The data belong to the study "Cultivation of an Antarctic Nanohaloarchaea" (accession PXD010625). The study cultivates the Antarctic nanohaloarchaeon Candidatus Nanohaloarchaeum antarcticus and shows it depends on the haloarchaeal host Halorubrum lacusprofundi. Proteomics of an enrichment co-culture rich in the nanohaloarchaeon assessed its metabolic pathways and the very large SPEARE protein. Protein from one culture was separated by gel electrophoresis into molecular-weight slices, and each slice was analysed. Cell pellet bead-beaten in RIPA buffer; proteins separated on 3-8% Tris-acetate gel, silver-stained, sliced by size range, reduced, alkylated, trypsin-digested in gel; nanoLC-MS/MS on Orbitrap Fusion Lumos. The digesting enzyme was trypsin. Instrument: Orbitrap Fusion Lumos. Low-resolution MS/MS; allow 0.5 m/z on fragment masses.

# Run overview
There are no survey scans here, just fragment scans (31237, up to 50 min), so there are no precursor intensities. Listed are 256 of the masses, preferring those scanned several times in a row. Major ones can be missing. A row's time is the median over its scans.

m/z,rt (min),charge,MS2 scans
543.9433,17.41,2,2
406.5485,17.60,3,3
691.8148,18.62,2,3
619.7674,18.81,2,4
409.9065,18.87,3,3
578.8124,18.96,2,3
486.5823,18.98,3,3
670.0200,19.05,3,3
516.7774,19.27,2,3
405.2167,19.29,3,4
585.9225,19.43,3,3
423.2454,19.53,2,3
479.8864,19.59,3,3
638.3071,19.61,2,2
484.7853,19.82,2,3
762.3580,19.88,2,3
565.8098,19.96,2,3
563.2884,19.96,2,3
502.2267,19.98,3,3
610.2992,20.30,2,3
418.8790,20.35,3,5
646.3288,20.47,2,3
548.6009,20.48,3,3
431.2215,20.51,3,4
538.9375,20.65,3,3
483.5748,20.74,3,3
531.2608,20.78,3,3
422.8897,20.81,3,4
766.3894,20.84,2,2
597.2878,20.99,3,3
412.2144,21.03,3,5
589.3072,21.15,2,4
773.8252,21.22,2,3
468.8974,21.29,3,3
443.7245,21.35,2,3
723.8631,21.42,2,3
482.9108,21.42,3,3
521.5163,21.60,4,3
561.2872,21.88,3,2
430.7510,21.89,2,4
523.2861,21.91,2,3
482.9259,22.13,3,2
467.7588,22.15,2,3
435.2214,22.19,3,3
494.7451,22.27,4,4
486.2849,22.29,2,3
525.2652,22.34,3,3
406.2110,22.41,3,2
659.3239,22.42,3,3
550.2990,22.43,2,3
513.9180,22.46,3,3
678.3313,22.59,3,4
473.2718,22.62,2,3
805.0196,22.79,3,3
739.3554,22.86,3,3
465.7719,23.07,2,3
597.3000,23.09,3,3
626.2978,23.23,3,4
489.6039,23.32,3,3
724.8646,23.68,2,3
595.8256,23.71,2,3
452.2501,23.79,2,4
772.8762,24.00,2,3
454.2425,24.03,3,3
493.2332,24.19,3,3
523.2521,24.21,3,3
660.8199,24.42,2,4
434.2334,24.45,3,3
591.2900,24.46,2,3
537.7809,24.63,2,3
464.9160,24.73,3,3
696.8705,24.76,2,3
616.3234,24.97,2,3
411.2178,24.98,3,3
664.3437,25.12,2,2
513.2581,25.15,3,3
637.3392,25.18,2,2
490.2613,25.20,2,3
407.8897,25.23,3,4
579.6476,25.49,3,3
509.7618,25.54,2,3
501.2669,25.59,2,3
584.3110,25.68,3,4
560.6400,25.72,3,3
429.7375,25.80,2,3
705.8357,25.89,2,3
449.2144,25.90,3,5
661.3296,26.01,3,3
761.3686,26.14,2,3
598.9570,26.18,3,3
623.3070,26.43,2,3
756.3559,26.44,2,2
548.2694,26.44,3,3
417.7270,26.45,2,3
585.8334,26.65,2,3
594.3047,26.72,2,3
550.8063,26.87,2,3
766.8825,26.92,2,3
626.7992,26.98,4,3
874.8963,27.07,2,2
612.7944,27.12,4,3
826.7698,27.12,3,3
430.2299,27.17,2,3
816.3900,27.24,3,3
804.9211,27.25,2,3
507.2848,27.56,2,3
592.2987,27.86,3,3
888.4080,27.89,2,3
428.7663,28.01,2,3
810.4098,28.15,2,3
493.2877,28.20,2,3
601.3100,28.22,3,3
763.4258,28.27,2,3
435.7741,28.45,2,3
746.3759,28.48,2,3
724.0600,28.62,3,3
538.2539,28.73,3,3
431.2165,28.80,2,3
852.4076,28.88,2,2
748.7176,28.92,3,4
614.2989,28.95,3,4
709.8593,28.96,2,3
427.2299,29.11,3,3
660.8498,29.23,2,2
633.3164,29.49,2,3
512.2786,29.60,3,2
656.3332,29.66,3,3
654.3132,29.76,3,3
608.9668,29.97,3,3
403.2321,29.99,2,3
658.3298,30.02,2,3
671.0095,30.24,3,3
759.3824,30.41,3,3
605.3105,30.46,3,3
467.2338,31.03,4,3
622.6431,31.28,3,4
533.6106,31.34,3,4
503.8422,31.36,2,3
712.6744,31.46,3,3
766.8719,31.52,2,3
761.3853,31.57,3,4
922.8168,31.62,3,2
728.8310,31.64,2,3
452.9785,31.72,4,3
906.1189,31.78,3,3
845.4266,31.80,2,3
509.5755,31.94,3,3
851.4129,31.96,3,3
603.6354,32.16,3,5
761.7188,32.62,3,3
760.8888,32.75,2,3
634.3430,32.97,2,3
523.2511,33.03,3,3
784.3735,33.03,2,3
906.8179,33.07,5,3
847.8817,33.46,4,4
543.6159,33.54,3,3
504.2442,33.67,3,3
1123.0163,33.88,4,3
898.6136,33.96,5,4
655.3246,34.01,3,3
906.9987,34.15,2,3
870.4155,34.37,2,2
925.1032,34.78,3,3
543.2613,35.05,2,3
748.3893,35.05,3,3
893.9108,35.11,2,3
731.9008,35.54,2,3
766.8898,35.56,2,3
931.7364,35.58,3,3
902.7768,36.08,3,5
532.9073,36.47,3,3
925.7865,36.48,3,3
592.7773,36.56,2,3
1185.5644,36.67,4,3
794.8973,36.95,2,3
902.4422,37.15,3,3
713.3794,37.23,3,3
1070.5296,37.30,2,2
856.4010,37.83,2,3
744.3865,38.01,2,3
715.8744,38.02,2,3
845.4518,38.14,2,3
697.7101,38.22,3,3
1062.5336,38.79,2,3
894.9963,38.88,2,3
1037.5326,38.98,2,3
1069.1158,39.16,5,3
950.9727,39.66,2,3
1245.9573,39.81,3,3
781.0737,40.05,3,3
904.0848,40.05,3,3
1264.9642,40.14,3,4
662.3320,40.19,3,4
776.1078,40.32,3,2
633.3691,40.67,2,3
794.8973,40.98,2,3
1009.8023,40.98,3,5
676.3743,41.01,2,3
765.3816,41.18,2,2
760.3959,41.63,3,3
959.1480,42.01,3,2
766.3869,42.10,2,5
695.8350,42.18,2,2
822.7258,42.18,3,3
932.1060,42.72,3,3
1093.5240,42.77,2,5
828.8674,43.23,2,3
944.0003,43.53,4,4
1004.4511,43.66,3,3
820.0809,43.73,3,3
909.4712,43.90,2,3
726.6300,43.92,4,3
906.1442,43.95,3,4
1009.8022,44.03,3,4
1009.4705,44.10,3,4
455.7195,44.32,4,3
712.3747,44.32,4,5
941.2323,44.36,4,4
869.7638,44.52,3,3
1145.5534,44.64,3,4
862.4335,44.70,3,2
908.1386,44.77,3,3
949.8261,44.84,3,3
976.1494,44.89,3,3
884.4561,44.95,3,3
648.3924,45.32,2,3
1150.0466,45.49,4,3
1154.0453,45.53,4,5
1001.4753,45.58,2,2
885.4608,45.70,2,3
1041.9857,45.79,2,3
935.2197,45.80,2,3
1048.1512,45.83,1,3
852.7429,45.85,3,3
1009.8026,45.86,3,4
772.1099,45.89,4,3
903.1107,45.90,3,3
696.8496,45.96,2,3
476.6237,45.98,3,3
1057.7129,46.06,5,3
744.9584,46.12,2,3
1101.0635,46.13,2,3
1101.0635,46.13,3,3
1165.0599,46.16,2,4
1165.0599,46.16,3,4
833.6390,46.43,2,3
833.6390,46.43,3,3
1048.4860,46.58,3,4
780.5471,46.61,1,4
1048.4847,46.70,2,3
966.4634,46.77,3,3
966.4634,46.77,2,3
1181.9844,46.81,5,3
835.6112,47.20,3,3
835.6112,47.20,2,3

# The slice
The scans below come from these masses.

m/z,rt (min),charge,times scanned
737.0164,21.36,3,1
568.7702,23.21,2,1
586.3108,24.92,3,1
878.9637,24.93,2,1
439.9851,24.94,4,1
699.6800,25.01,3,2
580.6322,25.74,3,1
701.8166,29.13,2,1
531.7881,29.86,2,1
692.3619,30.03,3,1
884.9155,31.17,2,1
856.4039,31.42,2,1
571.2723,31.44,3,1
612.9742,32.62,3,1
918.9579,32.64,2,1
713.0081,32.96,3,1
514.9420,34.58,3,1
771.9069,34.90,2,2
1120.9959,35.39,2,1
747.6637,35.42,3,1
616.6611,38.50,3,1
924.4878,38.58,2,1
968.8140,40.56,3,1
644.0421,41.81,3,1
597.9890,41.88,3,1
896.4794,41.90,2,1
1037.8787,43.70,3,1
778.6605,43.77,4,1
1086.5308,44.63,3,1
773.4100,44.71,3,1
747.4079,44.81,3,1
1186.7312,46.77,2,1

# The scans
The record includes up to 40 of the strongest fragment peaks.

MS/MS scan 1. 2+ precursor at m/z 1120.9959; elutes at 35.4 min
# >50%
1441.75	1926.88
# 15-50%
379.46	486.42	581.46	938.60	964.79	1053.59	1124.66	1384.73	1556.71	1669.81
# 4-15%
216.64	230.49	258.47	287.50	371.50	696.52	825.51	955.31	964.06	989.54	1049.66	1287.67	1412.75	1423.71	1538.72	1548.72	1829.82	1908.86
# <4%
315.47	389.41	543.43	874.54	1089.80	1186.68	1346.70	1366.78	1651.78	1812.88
Marked peaks:
y3 +GFR: 379.46
y5 +SD: 581.46
y6 +D: 696.52
y7 +E: 825.51
y8 +I: 938.60
y9 +D: 1053.59
y10 +A: 1124.66
y11 +Y: 1287.67
y12 +P: 1384.73
y13 +G: 1441.75
y14 +D: 1556.71
y15 +L: 1669.81
y16 +C(cam): 1829.82
y17 +P: 1926.88
y17++: 964.06
b4: 315.47
y12-H2O: 1366.78
y13-H2O: 1423.71
y14-H2O: 1538.72
y15-H2O: 1651.78
y16-NH3: 1812.88
y17-H2O: 1908.86
Proposed peptide: SAGVPC(cam)LDGPYADIEDSDGFR
Assignment confidence: 99%

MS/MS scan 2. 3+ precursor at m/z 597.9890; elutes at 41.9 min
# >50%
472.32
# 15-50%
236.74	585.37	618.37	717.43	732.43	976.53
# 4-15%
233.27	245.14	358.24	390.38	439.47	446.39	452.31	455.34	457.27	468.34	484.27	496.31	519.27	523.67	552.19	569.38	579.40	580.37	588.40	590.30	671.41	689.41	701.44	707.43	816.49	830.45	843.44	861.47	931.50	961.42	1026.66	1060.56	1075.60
Marked peaks:
y4: 472.32
y4++: 236.74
y5 +L: 585.37
y6 +F: 732.43
y7 +E: 861.47
y8 +D: 976.53
y9 +V: 1075.60
b4: 519.27
b5 +V: 618.37
b6 +V: 717.43
b7 +V: 816.49
b8 +D: 931.50
b9 +E: 1060.56
y3-NH3: 358.24
y4-NH3: 455.34
y7-H2O: 843.44
b8-H2O++: 457.27
a2: 233.27
a5: 590.30
a6: 689.41
Proposed peptide: FIEEVVVDEFLPTVR
Assignment confidence: 99%

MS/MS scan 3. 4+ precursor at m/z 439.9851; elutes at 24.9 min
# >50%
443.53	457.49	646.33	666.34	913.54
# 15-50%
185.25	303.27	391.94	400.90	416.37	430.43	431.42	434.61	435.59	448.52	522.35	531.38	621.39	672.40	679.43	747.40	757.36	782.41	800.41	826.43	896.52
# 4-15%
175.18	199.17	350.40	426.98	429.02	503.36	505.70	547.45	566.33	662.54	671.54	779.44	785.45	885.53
Marked peaks:
y1 +R: 175.18
y2 +Q: 303.27
y3 +I: 416.37
y4 +D: 531.38
y5 +D: 646.33
y6 +T: 747.40
b6++: 350.40
b7 +T: 800.41
b7++: 400.90
b8 +L: 913.54
b8++: 457.49
b9++ +P: 505.70
b12++ +TDD: 671.54
b5-H2O: 566.33
b7-H2O: 782.41
b7-H2O++: 391.94
b10-H2O++: 547.45
b12-H2O++: 662.54
precursor-H2O++++: 435.59
Proposed peptide: KLERGDTLPTDDIQR
Assignment confidence: 99%

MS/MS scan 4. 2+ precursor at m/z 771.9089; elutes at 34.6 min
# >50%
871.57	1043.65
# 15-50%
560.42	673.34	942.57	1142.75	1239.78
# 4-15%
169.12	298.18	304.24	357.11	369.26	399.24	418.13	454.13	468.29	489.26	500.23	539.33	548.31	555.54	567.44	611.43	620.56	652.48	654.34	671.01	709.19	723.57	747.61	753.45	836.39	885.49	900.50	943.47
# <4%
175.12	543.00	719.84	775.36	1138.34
Marked peaks:
y4: 418.13
y5 +A: 489.26
y6 +A: 560.42
y7 +L: 673.34
y9 +VV: 871.57
y10 +A: 942.57
y11 +T: 1043.65
y12 +V: 1142.75
y13 +P: 1239.78
y13++: 620.56
y14++ +T: 671.01
b3 +SDT: 304.24
b5 +PV: 500.23
y13-H2O++: 611.43
b7-H2O: 654.34
b8-H2O: 753.45
y10 M+1: 943.47
Proposed peptide: SDTPVTAVVLAAGEGR
Assignment confidence: 99%

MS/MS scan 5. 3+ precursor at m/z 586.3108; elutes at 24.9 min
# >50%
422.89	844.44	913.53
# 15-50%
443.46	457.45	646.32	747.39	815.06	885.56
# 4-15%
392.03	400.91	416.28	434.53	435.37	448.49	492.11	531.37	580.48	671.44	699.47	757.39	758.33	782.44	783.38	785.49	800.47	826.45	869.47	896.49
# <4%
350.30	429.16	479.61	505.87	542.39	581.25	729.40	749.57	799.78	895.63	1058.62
The same neutral mass as scan 3, at another charge and at about the same time. The peaks in common include scan 3's b7, b7++, b8, b8++, y3, y4, y5 and y6.
Marked peaks:
y3 +IQR: 416.28
y4 +D: 531.37
y5 +D: 646.32
y6 +T: 747.39
y7 +P: 844.44
y7++: 422.89
y9 +TL: 1058.62
y14++: 815.06
b6: 699.47
b6++: 350.30
b7 +T: 800.47
b7++: 400.91
b8 +L: 913.53
b8++: 457.45
y6-H2O: 729.40
y7-H2O: 826.45
y13-H2O++: 749.57
b7-H2O: 782.44
b8-NH3: 896.49
b8-H2O++: 448.49
a8: 885.56
precursor-H2O+++: 580.48
Proposed peptide: KLERGDTLPTDDIQR
Assignment confidence: 99%

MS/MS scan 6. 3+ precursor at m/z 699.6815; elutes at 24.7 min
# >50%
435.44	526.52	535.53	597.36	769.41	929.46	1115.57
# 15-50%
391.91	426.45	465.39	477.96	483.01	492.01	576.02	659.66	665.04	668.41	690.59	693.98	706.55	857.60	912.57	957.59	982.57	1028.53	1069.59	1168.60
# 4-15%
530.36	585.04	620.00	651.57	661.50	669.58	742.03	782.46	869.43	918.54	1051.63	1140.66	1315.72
Marked peaks:
y5: 597.36
y6 +A: 668.41
y7 +T: 769.41
y8 +C(cam): 929.46
y8++: 465.39
y9 +V: 1028.53
y10 +S: 1115.57
y12 +SI: 1315.72
b4: 530.36
b6 +HD: 782.46
b6++: 391.91
b7 +S: 869.43
b7++: 435.44
b8 +I: 982.57
b8++: 492.01
b9 +S: 1069.59
b9++: 535.53
b10 +V: 1168.60
b10++: 585.04
b11++ +C(cam): 665.04
b9-H2O++: 526.52
b10-H2O++: 576.02
b12-H2O++: 706.55
b13-H2O++: 742.03
precursor-H2O+++: 693.98
y6 M+1: 669.58
Proposed peptide: RLPYHDSISVC(cam)TAPSHTR
Assignment confidence: 99%

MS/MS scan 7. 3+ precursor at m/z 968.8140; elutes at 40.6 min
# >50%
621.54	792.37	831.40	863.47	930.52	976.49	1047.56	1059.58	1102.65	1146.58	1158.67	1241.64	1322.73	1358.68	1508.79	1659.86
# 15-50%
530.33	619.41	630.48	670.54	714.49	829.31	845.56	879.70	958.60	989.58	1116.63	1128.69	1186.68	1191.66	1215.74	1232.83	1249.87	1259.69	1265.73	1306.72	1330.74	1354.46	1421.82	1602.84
Marked peaks:
y7: 792.37
y8 +A: 863.47
y9 +I: 976.49
y10 +A: 1047.56
y11 +V: 1146.58
b4: 619.41
b6 +PD: 831.40
b7 +V: 930.52
b8 +E: 1059.58
b8++: 530.33
b9 +V: 1158.67
b10 +T: 1259.69
b10++: 630.48
b11 +V: 1358.68
b13 +ED: 1602.84
b14 +G: 1659.86
b15++ +V: 879.70
y8-H2O: 845.56
y11-H2O: 1128.69
b10-H2O: 1241.64
a11: 1330.74
Proposed peptide: RLWYPDVEVTVEDGVVAIASENEDAK
Assignment confidence: 99%

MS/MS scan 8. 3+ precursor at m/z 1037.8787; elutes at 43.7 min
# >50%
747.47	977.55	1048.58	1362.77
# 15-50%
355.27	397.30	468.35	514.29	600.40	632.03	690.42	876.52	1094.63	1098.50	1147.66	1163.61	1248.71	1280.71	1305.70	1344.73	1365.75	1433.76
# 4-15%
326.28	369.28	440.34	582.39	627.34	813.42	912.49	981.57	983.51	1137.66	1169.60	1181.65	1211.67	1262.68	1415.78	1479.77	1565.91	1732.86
Marked peaks:
y5: 600.40
y6 +F: 747.47
y7 +E: 876.52
y8 +T: 977.55
y9 +A: 1048.58
y10 +V: 1147.66
y11 +T: 1248.71
y12 +G: 1305.70
y13 +G: 1362.77
y14 +A: 1433.76
y17 +ADL: 1732.86
b3 +LVL: 326.28
b4 +A: 397.30
b5 +A: 468.35
b10: 981.57
b11 +I: 1094.63
b12 +S: 1181.65
b13 +V: 1280.71
b14++ +V: 690.42
b16 +AD: 1565.91
b21++: 983.51
y5-H2O: 582.39
y13-H2O: 1344.73
y14-H2O: 1415.78
b12-H2O: 1163.61
b13-H2O: 1262.68
a4: 369.28
a5: 440.34
Proposed peptide: LVLAAPEDGDISVVADLAGGTVATEFPNITR
Assignment confidence: 99%

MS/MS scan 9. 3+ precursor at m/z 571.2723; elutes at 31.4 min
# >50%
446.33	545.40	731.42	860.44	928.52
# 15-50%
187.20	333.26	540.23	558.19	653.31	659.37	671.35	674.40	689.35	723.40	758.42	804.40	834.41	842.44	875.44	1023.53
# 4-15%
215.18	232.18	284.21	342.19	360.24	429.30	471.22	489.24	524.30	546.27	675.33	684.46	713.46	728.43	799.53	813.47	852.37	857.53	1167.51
Marked peaks:
y2 +GR: 232.18
y3 +T: 333.26
y4 +L: 446.33
y5 +V: 545.40
y6 +E: 674.40
y7 +G: 731.42
y8 +E: 860.44
y9 +Y: 1023.53
b3 +ETE: 360.24
b4 +E: 489.24
b6 +SL: 689.35
b7 +Y: 852.37
b10 +EGE: 1167.51
y2-NH3: 215.18
y4-NH3: 429.30
y7-H2O: 713.46
y8-H2O: 842.44
b3-H2O: 342.19
b4-H2O: 471.22
b5-H2O: 558.19
b6-H2O: 671.35
b7-H2O: 834.41
y5 M+1: 546.27
y6 M+1: 675.33
Proposed peptide: ETEESLYEGEVLTGR
Assignment confidence: 99%

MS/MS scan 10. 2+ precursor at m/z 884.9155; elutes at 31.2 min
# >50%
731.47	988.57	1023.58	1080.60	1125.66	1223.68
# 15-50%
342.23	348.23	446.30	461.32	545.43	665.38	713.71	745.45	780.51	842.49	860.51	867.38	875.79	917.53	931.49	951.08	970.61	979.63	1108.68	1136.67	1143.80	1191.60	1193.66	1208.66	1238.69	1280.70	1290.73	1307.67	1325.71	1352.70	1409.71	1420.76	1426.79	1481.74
Marked peaks:
y4: 446.30
y5 +V: 545.43
y7 +GE: 731.47
y8 +E: 860.51
y9 +Y: 1023.58
y10 +L: 1136.67
y11 +S: 1223.68
y12 +E(cam): 1409.71
y8-H2O: 842.49
b3-H2O: 342.23
precursor-H2O++: 875.79
Proposed peptide: ETEE(cam)SLYEGEVLTGR
Assignment confidence: 30%
Other possibilities: E(cam)TEESLYEGEVLTGR (20%); ETEESLYE(cam)GEVLTGR (10%); ETE(cam)ESLYEGEVLTGR (10%); another sequence or form (30%)
The fragments leave the site open.

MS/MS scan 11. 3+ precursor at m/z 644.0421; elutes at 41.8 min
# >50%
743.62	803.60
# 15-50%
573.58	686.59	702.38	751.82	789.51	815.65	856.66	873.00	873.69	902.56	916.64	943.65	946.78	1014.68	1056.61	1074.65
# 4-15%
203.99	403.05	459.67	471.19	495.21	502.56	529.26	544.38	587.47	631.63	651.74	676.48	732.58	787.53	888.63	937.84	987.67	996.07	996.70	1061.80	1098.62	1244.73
Marked peaks:
y4: 502.56
y5 +A: 573.58
y6 +L: 686.59
y7 +G: 743.62
y8 +L: 856.66
y9 +S: 943.65
y10 +A: 1014.68
b6: 732.58
b7 +A: 803.60
b8 +I: 916.64
b9 +A: 987.67
b10 +S: 1074.65
b12 +LG: 1244.73
y10-H2O: 996.70
b10-H2O: 1056.61
a8: 888.63
Proposed peptide: LRADYLAIASLGLAEVVR
Assignment confidence: 99%

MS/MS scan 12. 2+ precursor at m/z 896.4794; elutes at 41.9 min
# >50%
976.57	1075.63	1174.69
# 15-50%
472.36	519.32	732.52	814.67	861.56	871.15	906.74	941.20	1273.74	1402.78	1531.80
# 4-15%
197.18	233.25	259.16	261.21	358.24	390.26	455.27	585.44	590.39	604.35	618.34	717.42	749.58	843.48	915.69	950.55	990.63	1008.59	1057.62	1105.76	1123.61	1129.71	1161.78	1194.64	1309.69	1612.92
The same neutral mass as scan 2, at another charge and at about the same time. The peaks in common include scan 2's b5, b6, y4, y5, y6, y7, y8 and y9.
Marked peaks:
y4: 472.36
y5 +L: 585.44
y6 +F: 732.52
y7 +E: 861.56
y8 +D: 976.57
y9 +V: 1075.63
y10 +V: 1174.69
y11 +V: 1273.74
y12 +E: 1402.78
y13 +E: 1531.80
b2 +FI: 261.21
b3 +E: 390.26
b4 +E: 519.32
b5 +V: 618.34
b6 +V: 717.42
y3-NH3: 358.24
y4-NH3: 455.27
y7-H2O: 843.48
y9-H2O: 1057.62
a2: 233.25
a5: 590.39
Proposed peptide: FIEEVVVDEFLPTVR
Assignment confidence: 99%

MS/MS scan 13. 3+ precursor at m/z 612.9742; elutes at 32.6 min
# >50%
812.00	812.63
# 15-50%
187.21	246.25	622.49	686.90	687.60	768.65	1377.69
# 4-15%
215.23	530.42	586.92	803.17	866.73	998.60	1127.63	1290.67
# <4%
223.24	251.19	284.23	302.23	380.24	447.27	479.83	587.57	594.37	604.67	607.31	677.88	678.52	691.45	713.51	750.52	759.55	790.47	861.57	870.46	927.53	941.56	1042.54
Marked peaks:
y2 +AR: 246.25
y9++: 479.83
y10++ +T: 530.42
y11++ +I: 586.92
y12++ +A: 622.49
y13++ +E: 686.90
y14++ +Y: 768.65
y15++ +S: 812.00
b2 +DV: 215.23
b3 +S: 302.23
b5 +YE: 594.37
y9-NH3: 941.56
y10-NH3: 1042.54
y14-H2O++: 759.55
y15-H2O++: 803.17
b3-H2O: 284.23
b4-H2O: 447.27
a2: 187.21
a7: 750.52
precursor-H2O+++: 607.31
Proposed peptide: DVSYEAITAGREIADAR
Assignment confidence: 99%

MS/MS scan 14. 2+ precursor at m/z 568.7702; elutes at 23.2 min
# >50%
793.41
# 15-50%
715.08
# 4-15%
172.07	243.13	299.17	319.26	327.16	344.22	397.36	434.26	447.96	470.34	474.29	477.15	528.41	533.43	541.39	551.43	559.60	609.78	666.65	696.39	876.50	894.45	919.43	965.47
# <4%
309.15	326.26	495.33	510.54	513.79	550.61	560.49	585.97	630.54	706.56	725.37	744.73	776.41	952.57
Marked peaks:
y3 +GSR: 319.26
y4 +D: 434.26
y5 +V: 533.43
y6 +Y: 696.39
y7 +P: 793.41
y7++: 397.36
y8 +T: 894.45
y9 +A: 965.47
b2 +GN: 172.07
b3 +A: 243.13
b4 +T: 344.22
y7-NH3: 776.41
y8-H2O: 876.50
b4-H2O: 326.26
b4-NH3: 327.16
precursor-H2O++: 559.60
Proposed peptide: GNATPYVDGSR
Assignment confidence: 99%

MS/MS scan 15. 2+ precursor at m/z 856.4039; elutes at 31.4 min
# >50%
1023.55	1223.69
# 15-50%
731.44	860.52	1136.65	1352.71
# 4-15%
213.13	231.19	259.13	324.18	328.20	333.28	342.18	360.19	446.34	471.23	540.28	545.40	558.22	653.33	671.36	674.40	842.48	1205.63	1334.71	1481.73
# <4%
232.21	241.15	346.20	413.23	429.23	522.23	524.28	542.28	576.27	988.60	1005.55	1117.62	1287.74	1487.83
The same neutral mass as scan 9, at another charge and at about the same time. The peaks in common include that scan's y2, y3, y4, y5, y6, y7, y8 and y9.
Marked peaks:
y2 +GR: 232.21
y3 +T: 333.28
y4 +L: 446.34
y5 +V: 545.40
y6 +E: 674.40
y7 +G: 731.44
y8 +E: 860.52
y9 +Y: 1023.55
y10 +L: 1136.65
y11 +S: 1223.69
y12 +E: 1352.71
y13 +E: 1481.73
b2 +ET: 231.19
b3 +E: 360.19
b5 +ES: 576.27
y4-NH3: 429.23
y8-H2O: 842.48
y9-H2O: 1005.55
y11-H2O: 1205.63
y12-H2O: 1334.71
b2-H2O: 213.13
b3-H2O: 342.18
b4-H2O: 471.23
b5-H2O: 558.22
b6-H2O: 671.36
Proposed peptide: ETEESLYEGEVLTGR
Assignment confidence: 99%

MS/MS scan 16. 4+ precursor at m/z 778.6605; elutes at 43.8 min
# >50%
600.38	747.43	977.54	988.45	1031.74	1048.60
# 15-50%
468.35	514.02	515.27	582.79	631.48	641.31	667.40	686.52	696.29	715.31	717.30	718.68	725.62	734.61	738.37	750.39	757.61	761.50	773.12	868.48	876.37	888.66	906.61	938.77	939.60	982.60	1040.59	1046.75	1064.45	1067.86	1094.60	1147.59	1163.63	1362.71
Same neutral mass as scan 8, in a different charge state and at about the same time. Recurring here: that scan's b11, y5, y6, y7, y8, y9, y10 and y13.
Marked peaks:
y5: 600.38
y6 +F: 747.43
y7 +E: 876.37
y8 +T: 977.54
y9 +A: 1048.60
y10 +V: 1147.59
y13 +GGT: 1362.71
b5: 468.35
b11: 1094.60
b12-H2O: 1163.63
Proposed peptide: LVLAAPEDGDISVVADLAGGTVATEFPNITR
Assignment confidence: 90%

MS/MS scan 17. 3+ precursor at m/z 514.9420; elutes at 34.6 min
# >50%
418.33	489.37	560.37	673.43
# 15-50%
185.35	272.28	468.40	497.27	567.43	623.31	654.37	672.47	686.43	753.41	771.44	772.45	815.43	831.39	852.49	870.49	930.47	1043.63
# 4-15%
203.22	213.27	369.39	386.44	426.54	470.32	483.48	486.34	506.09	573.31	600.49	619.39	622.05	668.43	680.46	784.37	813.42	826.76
The same neutral mass as scan 4, in a different charge state and at about the same time. Recurring here: that scan's y4, y5, y6, y7 and y11.
Marked peaks:
y4: 418.33
y5 +A: 489.37
y6 +A: 560.37
y7 +L: 673.43
y11: 1043.63
b2 +SD: 203.22
b7: 672.47
b8 +V: 771.44
b8++: 386.44
b9 +V: 870.49
b7-H2O: 654.37
b8-H2O: 753.41
b9-H2O: 852.49
b10-H2O++: 483.48
a6: 573.31
Proposed peptide: SDTPVTAVVLAAGEGR
Assignment confidence: 99%

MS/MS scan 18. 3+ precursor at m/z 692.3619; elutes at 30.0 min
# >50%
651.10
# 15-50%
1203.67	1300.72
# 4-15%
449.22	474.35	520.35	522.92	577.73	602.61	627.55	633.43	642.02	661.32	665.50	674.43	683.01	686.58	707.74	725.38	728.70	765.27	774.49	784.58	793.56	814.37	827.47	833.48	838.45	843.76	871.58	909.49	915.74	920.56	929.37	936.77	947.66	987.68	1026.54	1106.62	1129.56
Marked peaks:
y4: 474.35
y7 +DED: 833.48
y8 +S: 920.56
y10 +SV: 1106.62
y11 +P: 1203.67
y11++: 602.61
y12 +P: 1300.72
y12++: 651.10
y13++ +I: 707.74
b4: 449.22
b6 +VI: 661.32
b7 +I: 774.49
b8 +P: 871.58
y12-H2O++: 642.02
b16-H2O++: 827.47
a6: 633.43
Proposed peptide: FGEDVIIPPSVSDEDAKKK with an M+1 precursor
Assignment confidence: 90%

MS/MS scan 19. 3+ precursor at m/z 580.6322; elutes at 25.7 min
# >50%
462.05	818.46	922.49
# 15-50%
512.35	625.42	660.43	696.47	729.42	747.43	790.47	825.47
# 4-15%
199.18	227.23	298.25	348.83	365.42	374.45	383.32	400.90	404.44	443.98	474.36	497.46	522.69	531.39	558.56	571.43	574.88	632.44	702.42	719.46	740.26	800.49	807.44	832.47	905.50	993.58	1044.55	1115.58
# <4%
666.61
Marked peaks:
y3 +HAR: 383.32
y4 +E: 512.35
y5 +I: 625.42
y6 +A: 696.47
y6++: 348.83
y7 +E: 825.47
y8 +P: 922.49
y8++: 462.05
y9 +A: 993.58
y9++: 497.46
b4: 474.36
b5 +G: 531.39
b6 +E: 660.43
b7 +S: 747.43
b7++: 374.45
b8 +A: 818.46
b10 +PE: 1044.55
b11 +A: 1115.58
b11++: 558.56
y7-H2O: 807.44
y8-NH3: 905.50
b7-H2O: 729.42
b8-H2O: 800.49
b8-H2O++: 400.90
a6: 632.44
b7-H2O++ or y3-H2O: 365.42
precursor-H2O+++: 574.88
Proposed peptide: RFVAGESAPEAIEHAR
Assignment confidence: 99%

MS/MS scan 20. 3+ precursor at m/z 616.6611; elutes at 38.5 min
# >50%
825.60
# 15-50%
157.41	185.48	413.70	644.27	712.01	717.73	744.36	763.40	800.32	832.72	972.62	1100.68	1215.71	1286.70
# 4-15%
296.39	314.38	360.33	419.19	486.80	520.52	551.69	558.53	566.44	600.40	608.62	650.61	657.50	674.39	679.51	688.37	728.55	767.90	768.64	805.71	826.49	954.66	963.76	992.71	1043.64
Marked peaks:
y4: 520.52
y5 +H: 657.50
y6 +A: 728.55
y7 +P: 825.60
y8 +F: 972.62
y8++: 486.80
y9 +A: 1043.64
y10 +G: 1100.68
y11 +D: 1215.71
y11++: 608.62
y12 +A: 1286.70
y12++: 644.27
y13++ +F: 717.73
y14++ +T: 767.90
y15++ +E: 832.72
b3 +AIE: 314.38
b11-H2O++: 551.69
y7 M+1: 826.49
Proposed peptide: AIETFADGAFPAHLFLK
Assignment confidence: 99%

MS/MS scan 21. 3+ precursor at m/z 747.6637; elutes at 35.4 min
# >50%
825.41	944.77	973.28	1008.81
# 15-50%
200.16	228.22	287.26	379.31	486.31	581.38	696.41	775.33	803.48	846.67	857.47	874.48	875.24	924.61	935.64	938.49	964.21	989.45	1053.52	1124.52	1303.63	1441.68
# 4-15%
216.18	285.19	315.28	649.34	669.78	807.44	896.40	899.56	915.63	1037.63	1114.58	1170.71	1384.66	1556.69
The same neutral mass as scan 1, at another charge and at about the same time. Recurring here: that scan's y7, y8, y9, y10, y12, y13, y14 and y17++.
Marked peaks:
y3 +GFR: 379.31
y5 +SD: 581.38
y6 +D: 696.41
y7 +E: 825.41
y8 +I: 938.49
y9 +D: 1053.52
y10 +A: 1124.52
y12 +PY: 1384.66
y13 +G: 1441.68
y14 +D: 1556.69
y16++ +C(cam)L: 915.63
y17++ +P: 964.21
b3 +SAG: 216.18
b4 +V: 315.28
b9: 857.47
b13: 1303.63
b17++: 874.48
y7-H2O: 807.44
a4: 287.26
Proposed peptide: SAGVPC(cam)LDGPYADIEDSDGFR
Assignment confidence: 99%

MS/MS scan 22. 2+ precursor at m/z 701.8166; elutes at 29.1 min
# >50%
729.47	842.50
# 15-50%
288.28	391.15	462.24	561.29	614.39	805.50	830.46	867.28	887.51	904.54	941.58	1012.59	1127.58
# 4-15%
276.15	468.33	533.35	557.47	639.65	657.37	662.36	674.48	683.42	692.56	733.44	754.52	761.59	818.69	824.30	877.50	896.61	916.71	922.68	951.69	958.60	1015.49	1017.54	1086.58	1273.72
Marked peaks:
y2 +IR: 288.28
y5 +GPD: 557.47
y6 +G: 614.39
y7 +D: 729.47
y8 +I: 842.50
y9 +V: 941.58
y10 +A: 1012.59
y11 +D: 1127.58
b2 +DC(cam): 276.15
b3 +D: 391.15
b4 +A: 462.24
b5 +V: 561.29
b6 +I: 674.48
a5: 533.35
Proposed peptide: DC(cam)DAVIDGGPDIR
Assignment confidence: 99%

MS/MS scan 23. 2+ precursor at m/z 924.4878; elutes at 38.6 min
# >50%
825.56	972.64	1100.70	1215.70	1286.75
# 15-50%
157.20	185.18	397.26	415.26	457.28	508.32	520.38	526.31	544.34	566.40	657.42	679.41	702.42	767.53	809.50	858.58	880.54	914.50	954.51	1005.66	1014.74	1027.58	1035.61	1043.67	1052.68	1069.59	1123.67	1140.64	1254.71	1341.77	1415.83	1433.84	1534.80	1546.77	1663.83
The same neutral mass as scan 20, in a different charge state and at about the same time. The peaks in common include that scan's y4, y5, y7, y8, y9, y10, y11 and y12.
Marked peaks:
y4: 520.38
y5 +H: 657.42
y7 +PA: 825.56
y8 +F: 972.64
y9 +A: 1043.67
y10 +G: 1100.70
y11 +D: 1215.70
y12 +A: 1286.75
y13 +F: 1433.84
y14 +T: 1534.80
y15 +E: 1663.83
b2 +AI: 185.18
b4 +ET: 415.26
y13-H2O: 1415.83
b4-H2O: 397.26
b5-H2O: 544.34
b9-H2O: 858.58
b10-H2O: 1005.66
a2: 157.20
Proposed peptide: AIETFADGAFPAHLFLK
Assignment confidence: 99%

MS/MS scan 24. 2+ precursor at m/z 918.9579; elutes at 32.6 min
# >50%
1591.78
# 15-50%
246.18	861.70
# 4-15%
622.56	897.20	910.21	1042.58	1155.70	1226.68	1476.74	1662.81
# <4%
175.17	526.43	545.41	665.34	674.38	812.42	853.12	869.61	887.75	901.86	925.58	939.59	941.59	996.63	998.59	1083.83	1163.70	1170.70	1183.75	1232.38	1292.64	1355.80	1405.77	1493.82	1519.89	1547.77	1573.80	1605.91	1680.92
Marked peaks:
y1 +R: 175.17
y2 +A: 246.18
y5 +IAD: 545.41
y6 +E: 674.38
y12++: 622.56
y16++: 861.70
b6: 665.34
b11: 1163.70
b12 +E: 1292.64
b13 +I: 1405.77
b14 +A: 1476.74
b15 +D: 1591.78
b16 +A: 1662.81
y7-H2O: 812.42
y8-H2O: 869.61
y9-NH3: 941.59
y10-NH3: 1042.58
y11-NH3: 1155.70
y12-NH3: 1226.68
y13-NH3: 1355.80
y15-NH3: 1605.91
b15-H2O: 1573.80
precursor-H2O++: 910.21
Proposed peptide: DVSYEAITAGREIADAR
Assignment confidence: 99%

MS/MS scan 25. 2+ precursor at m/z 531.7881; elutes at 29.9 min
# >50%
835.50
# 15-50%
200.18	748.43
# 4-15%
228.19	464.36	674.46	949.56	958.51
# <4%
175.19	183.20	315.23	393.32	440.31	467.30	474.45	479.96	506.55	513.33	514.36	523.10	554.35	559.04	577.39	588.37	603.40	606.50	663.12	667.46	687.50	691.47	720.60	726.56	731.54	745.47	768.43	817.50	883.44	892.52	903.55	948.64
Marked peaks:
y1 +R: 175.19
y3 +FA: 393.32
y4 +A: 464.36
y5 +L: 577.39
y6 +N: 691.47
y7 +G: 748.43
y8 +S: 835.50
b3 +NIS: 315.23
y6-NH3: 674.46
a2: 200.18
Proposed peptide: NISGNLAFAR
Assignment confidence: 99%

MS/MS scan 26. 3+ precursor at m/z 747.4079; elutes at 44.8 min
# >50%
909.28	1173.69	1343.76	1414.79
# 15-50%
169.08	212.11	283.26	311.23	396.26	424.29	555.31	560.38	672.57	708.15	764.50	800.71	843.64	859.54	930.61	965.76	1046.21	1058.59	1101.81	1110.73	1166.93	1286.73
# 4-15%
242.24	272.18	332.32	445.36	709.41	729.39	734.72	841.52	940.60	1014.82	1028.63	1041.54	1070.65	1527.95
Marked peaks:
y3 +KGK: 332.32
y4 +I: 445.36
y5 +D: 560.38
y7 +LW: 859.54
y8 +A: 930.61
y9 +Q: 1058.59
y10 +D: 1173.69
y11 +I: 1286.73
y12 +G: 1343.76
y12++: 672.57
y13 +A: 1414.79
y13++: 708.15
y14 +I: 1527.95
y14++: 764.50
y16++ +SA: 843.64
y17++ +M: 909.28
y18++ +L: 965.76
y20+++ +PV: 709.41
b3 +GGP: 212.11
b4 +V: 311.23
b5 +L: 424.29
b6 +M: 555.31
y6-NH3: 729.39
y9-NH3: 1041.54
a4: 283.26
a5: 396.26
Proposed peptide: GGPVLMSAIAGIDQALWDIKGK
Assignment confidence: 99%

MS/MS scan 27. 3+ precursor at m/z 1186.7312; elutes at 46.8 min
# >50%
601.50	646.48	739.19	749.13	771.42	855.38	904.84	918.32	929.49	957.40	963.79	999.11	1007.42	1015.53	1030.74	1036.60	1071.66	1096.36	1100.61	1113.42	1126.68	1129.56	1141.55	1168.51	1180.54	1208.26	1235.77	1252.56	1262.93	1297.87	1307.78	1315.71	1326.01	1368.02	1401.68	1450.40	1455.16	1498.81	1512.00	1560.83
Marked peaks: no assignments
Proposed peptide: unidentified

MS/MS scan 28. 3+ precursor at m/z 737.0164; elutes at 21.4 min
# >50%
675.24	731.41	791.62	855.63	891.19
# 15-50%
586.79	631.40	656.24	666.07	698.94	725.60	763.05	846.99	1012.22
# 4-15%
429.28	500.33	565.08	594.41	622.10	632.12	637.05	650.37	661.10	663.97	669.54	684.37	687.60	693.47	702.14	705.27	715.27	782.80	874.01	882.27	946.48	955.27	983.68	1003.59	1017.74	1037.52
Marked peaks:
y8: 946.48
y10++ +PE: 586.79
y12++ +SA: 666.07
y14++ +GH: 763.05
y15++ +G: 791.62
y16++ +Q: 855.63
y17++ +A: 891.19
y17+++: 594.41
y18++ +Q: 955.27
y18+++: 637.05
y19++ +G: 983.68
y19+++: 656.24
y20++ +G: 1012.22
y20+++: 675.24
y21+++ +A: 698.94
b5: 429.28
b6 +A: 500.33
b12: 1037.52
y13-H2O++: 725.60
precursor-H2O+++: 731.41
Proposed peptide: DAGGQAQGGHSAPEVDRQSVSR
Assignment confidence: 99%

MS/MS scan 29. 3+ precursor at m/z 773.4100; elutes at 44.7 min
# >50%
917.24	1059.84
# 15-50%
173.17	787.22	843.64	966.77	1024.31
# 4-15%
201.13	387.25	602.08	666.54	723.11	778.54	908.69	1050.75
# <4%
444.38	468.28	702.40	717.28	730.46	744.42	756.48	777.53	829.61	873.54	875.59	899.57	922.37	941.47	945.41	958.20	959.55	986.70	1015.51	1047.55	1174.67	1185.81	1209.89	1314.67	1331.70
Marked peaks:
y3 +IRR: 444.38
y6 +GND: 730.46
y7 +V: 829.61
y10++ +MIE: 602.08
y11 +E: 1331.70
y11++: 666.54
y12++ +L: 723.11
y13++ +Q: 787.22
y14++ +L: 843.64
y15++ +F: 917.24
y16++ +V: 966.77
y17++ +D: 1024.31
y18++ +A: 1059.84
b2 +SI: 201.13
b4 +AD: 387.25
y8-NH3: 941.47
y11-NH3: 1314.67
y18-H2O++: 1050.75
b5-H2O: 468.28
a2: 173.17
Proposed peptide: SIADVFLQLEMIEVGNDIRR
Assignment confidence: 99%

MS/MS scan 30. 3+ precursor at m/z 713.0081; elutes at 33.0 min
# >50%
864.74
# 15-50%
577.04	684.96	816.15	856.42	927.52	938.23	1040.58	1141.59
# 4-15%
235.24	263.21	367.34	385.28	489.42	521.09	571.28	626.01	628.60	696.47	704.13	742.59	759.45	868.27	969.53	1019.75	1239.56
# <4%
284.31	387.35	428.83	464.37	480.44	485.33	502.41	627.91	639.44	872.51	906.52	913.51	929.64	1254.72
Marked peaks:
y9: 872.51
y10 +P: 969.53
y10++: 485.33
y14++: 684.96
y15++ +D: 742.59
y17++ +PF: 864.74
y17+++: 577.04
y18++ +F: 938.23
y18+++: 626.01
y19++ +Y: 1019.75
b2 +VY: 263.21
a2: 235.24
y16++ or b15-H2O++: 816.15
Proposed peptide: VYFPFDGRGEPGPNDSGLGR
Assignment confidence: 99%

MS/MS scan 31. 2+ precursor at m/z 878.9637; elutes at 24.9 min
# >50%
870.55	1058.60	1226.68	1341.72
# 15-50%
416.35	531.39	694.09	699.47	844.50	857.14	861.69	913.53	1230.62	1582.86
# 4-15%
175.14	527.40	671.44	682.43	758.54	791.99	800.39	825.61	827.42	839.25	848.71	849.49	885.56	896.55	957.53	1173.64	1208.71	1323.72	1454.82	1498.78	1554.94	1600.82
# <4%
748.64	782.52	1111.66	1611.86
Same neutral mass as scan 3, in a different charge state and at about the same time. Recurring here: scan 3's b7, b8, y1, y3 and y4.
Marked peaks:
y1 +R: 175.14
y3 +IQ: 416.35
y4 +D: 531.39
y7 +PTD: 844.50
y8 +L: 957.53
y9 +T: 1058.60
y10 +D: 1173.64
y11 +G: 1230.62
y12++ +R: 694.09
y13++ +E: 758.54
b4: 527.40
b6 +GD: 699.47
b7 +T: 800.39
b8 +L: 913.53
b10 +PT: 1111.66
b11 +D: 1226.68
b12 +D: 1341.72
b13 +I: 1454.82
b14 +Q: 1582.86
b14++: 791.99
y7-NH3: 827.42
y13-NH3: 1498.78
y14-NH3: 1611.86
b6-NH3: 682.43
b7-H2O: 782.52
b8-NH3: 896.55
b11-H2O: 1208.71
b12-H2O: 1323.72
a6: 671.44
a8: 885.56
a14: 1554.94
Proposed peptide: KLERGDTLPTDDIQR
Assignment confidence: 99%

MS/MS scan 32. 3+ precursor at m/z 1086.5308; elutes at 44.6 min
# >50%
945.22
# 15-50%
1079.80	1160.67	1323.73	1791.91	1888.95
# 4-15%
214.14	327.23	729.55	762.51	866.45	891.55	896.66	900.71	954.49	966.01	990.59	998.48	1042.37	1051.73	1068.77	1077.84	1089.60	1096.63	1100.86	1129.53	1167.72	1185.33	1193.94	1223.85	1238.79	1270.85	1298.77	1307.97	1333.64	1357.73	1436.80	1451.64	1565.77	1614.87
Marked peaks:
y6: 762.51
y7 +E: 891.55
y8 +V: 990.59
y9 +V: 1089.60
y10 +A: 1160.67
y11 +Y: 1323.73
y12 +I: 1436.80
y13 +E: 1565.77
y15 +PE: 1791.91
y15++: 896.66
y16 +P: 1888.95
y16++: 945.22
y21++: 1193.94
y23++ +DL: 1307.97
b2 +VN: 214.14
b3 +L: 327.23
y21-H2O++: 1185.33
Proposed peptide: VNLWEDLETGPNPPEEIYAVVEC(cam)LKGER with an M+1 precursor
Assignment confidence: 95%

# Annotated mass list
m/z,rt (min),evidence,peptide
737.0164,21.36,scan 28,DAGGQAQGGHSAPEVDRQSVSR
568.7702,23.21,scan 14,GNATPYVDGSR
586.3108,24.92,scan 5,KLERGDTLPTDDIQR
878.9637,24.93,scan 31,KLERGDTLPTDDIQR
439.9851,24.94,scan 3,KLERGDTLPTDDIQR
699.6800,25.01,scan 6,RLPYHDSISVC(cam)TAPSHTR
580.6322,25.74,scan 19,RFVAGESAPEAIEHAR
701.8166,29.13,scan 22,DC(cam)DAVIDGGPDIR
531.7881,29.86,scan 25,NISGNLAFAR
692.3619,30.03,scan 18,FGEDVIIPPSVSDEDAKKK with an M+1 precursor
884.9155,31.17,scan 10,ETEE(cam)SLYEGEVLTGR (only a guess)
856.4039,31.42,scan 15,ETEESLYEGEVLTGR
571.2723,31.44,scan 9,ETEESLYEGEVLTGR
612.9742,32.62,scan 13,DVSYEAITAGREIADAR
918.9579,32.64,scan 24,DVSYEAITAGREIADAR
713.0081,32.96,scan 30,VYFPFDGRGEPGPNDSGLGR
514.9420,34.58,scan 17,SDTPVTAVVLAAGEGR
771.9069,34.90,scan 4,SDTPVTAVVLAAGEGR
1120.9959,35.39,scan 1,SAGVPC(cam)LDGPYADIEDSDGFR
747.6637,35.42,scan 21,SAGVPC(cam)LDGPYADIEDSDGFR
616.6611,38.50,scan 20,AIETFADGAFPAHLFLK
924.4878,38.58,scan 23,AIETFADGAFPAHLFLK
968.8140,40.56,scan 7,RLWYPDVEVTVEDGVVAIASENEDAK
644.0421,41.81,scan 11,LRADYLAIASLGLAEVVR
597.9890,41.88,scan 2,FIEEVVVDEFLPTVR
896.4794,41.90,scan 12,FIEEVVVDEFLPTVR
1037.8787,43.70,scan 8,LVLAAPEDGDISVVADLAGGTVATEFPNITR
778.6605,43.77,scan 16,LVLAAPEDGDISVVADLAGGTVATEFPNITR
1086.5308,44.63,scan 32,VNLWEDLETGPNPPEEIYAVVEC(cam)LKGER with an M+1 precursor
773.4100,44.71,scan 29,SIADVFLQLEMIEVGNDIRR
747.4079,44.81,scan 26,GGPVLMSAIAGIDQALWDIKGK
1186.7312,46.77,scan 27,not assigned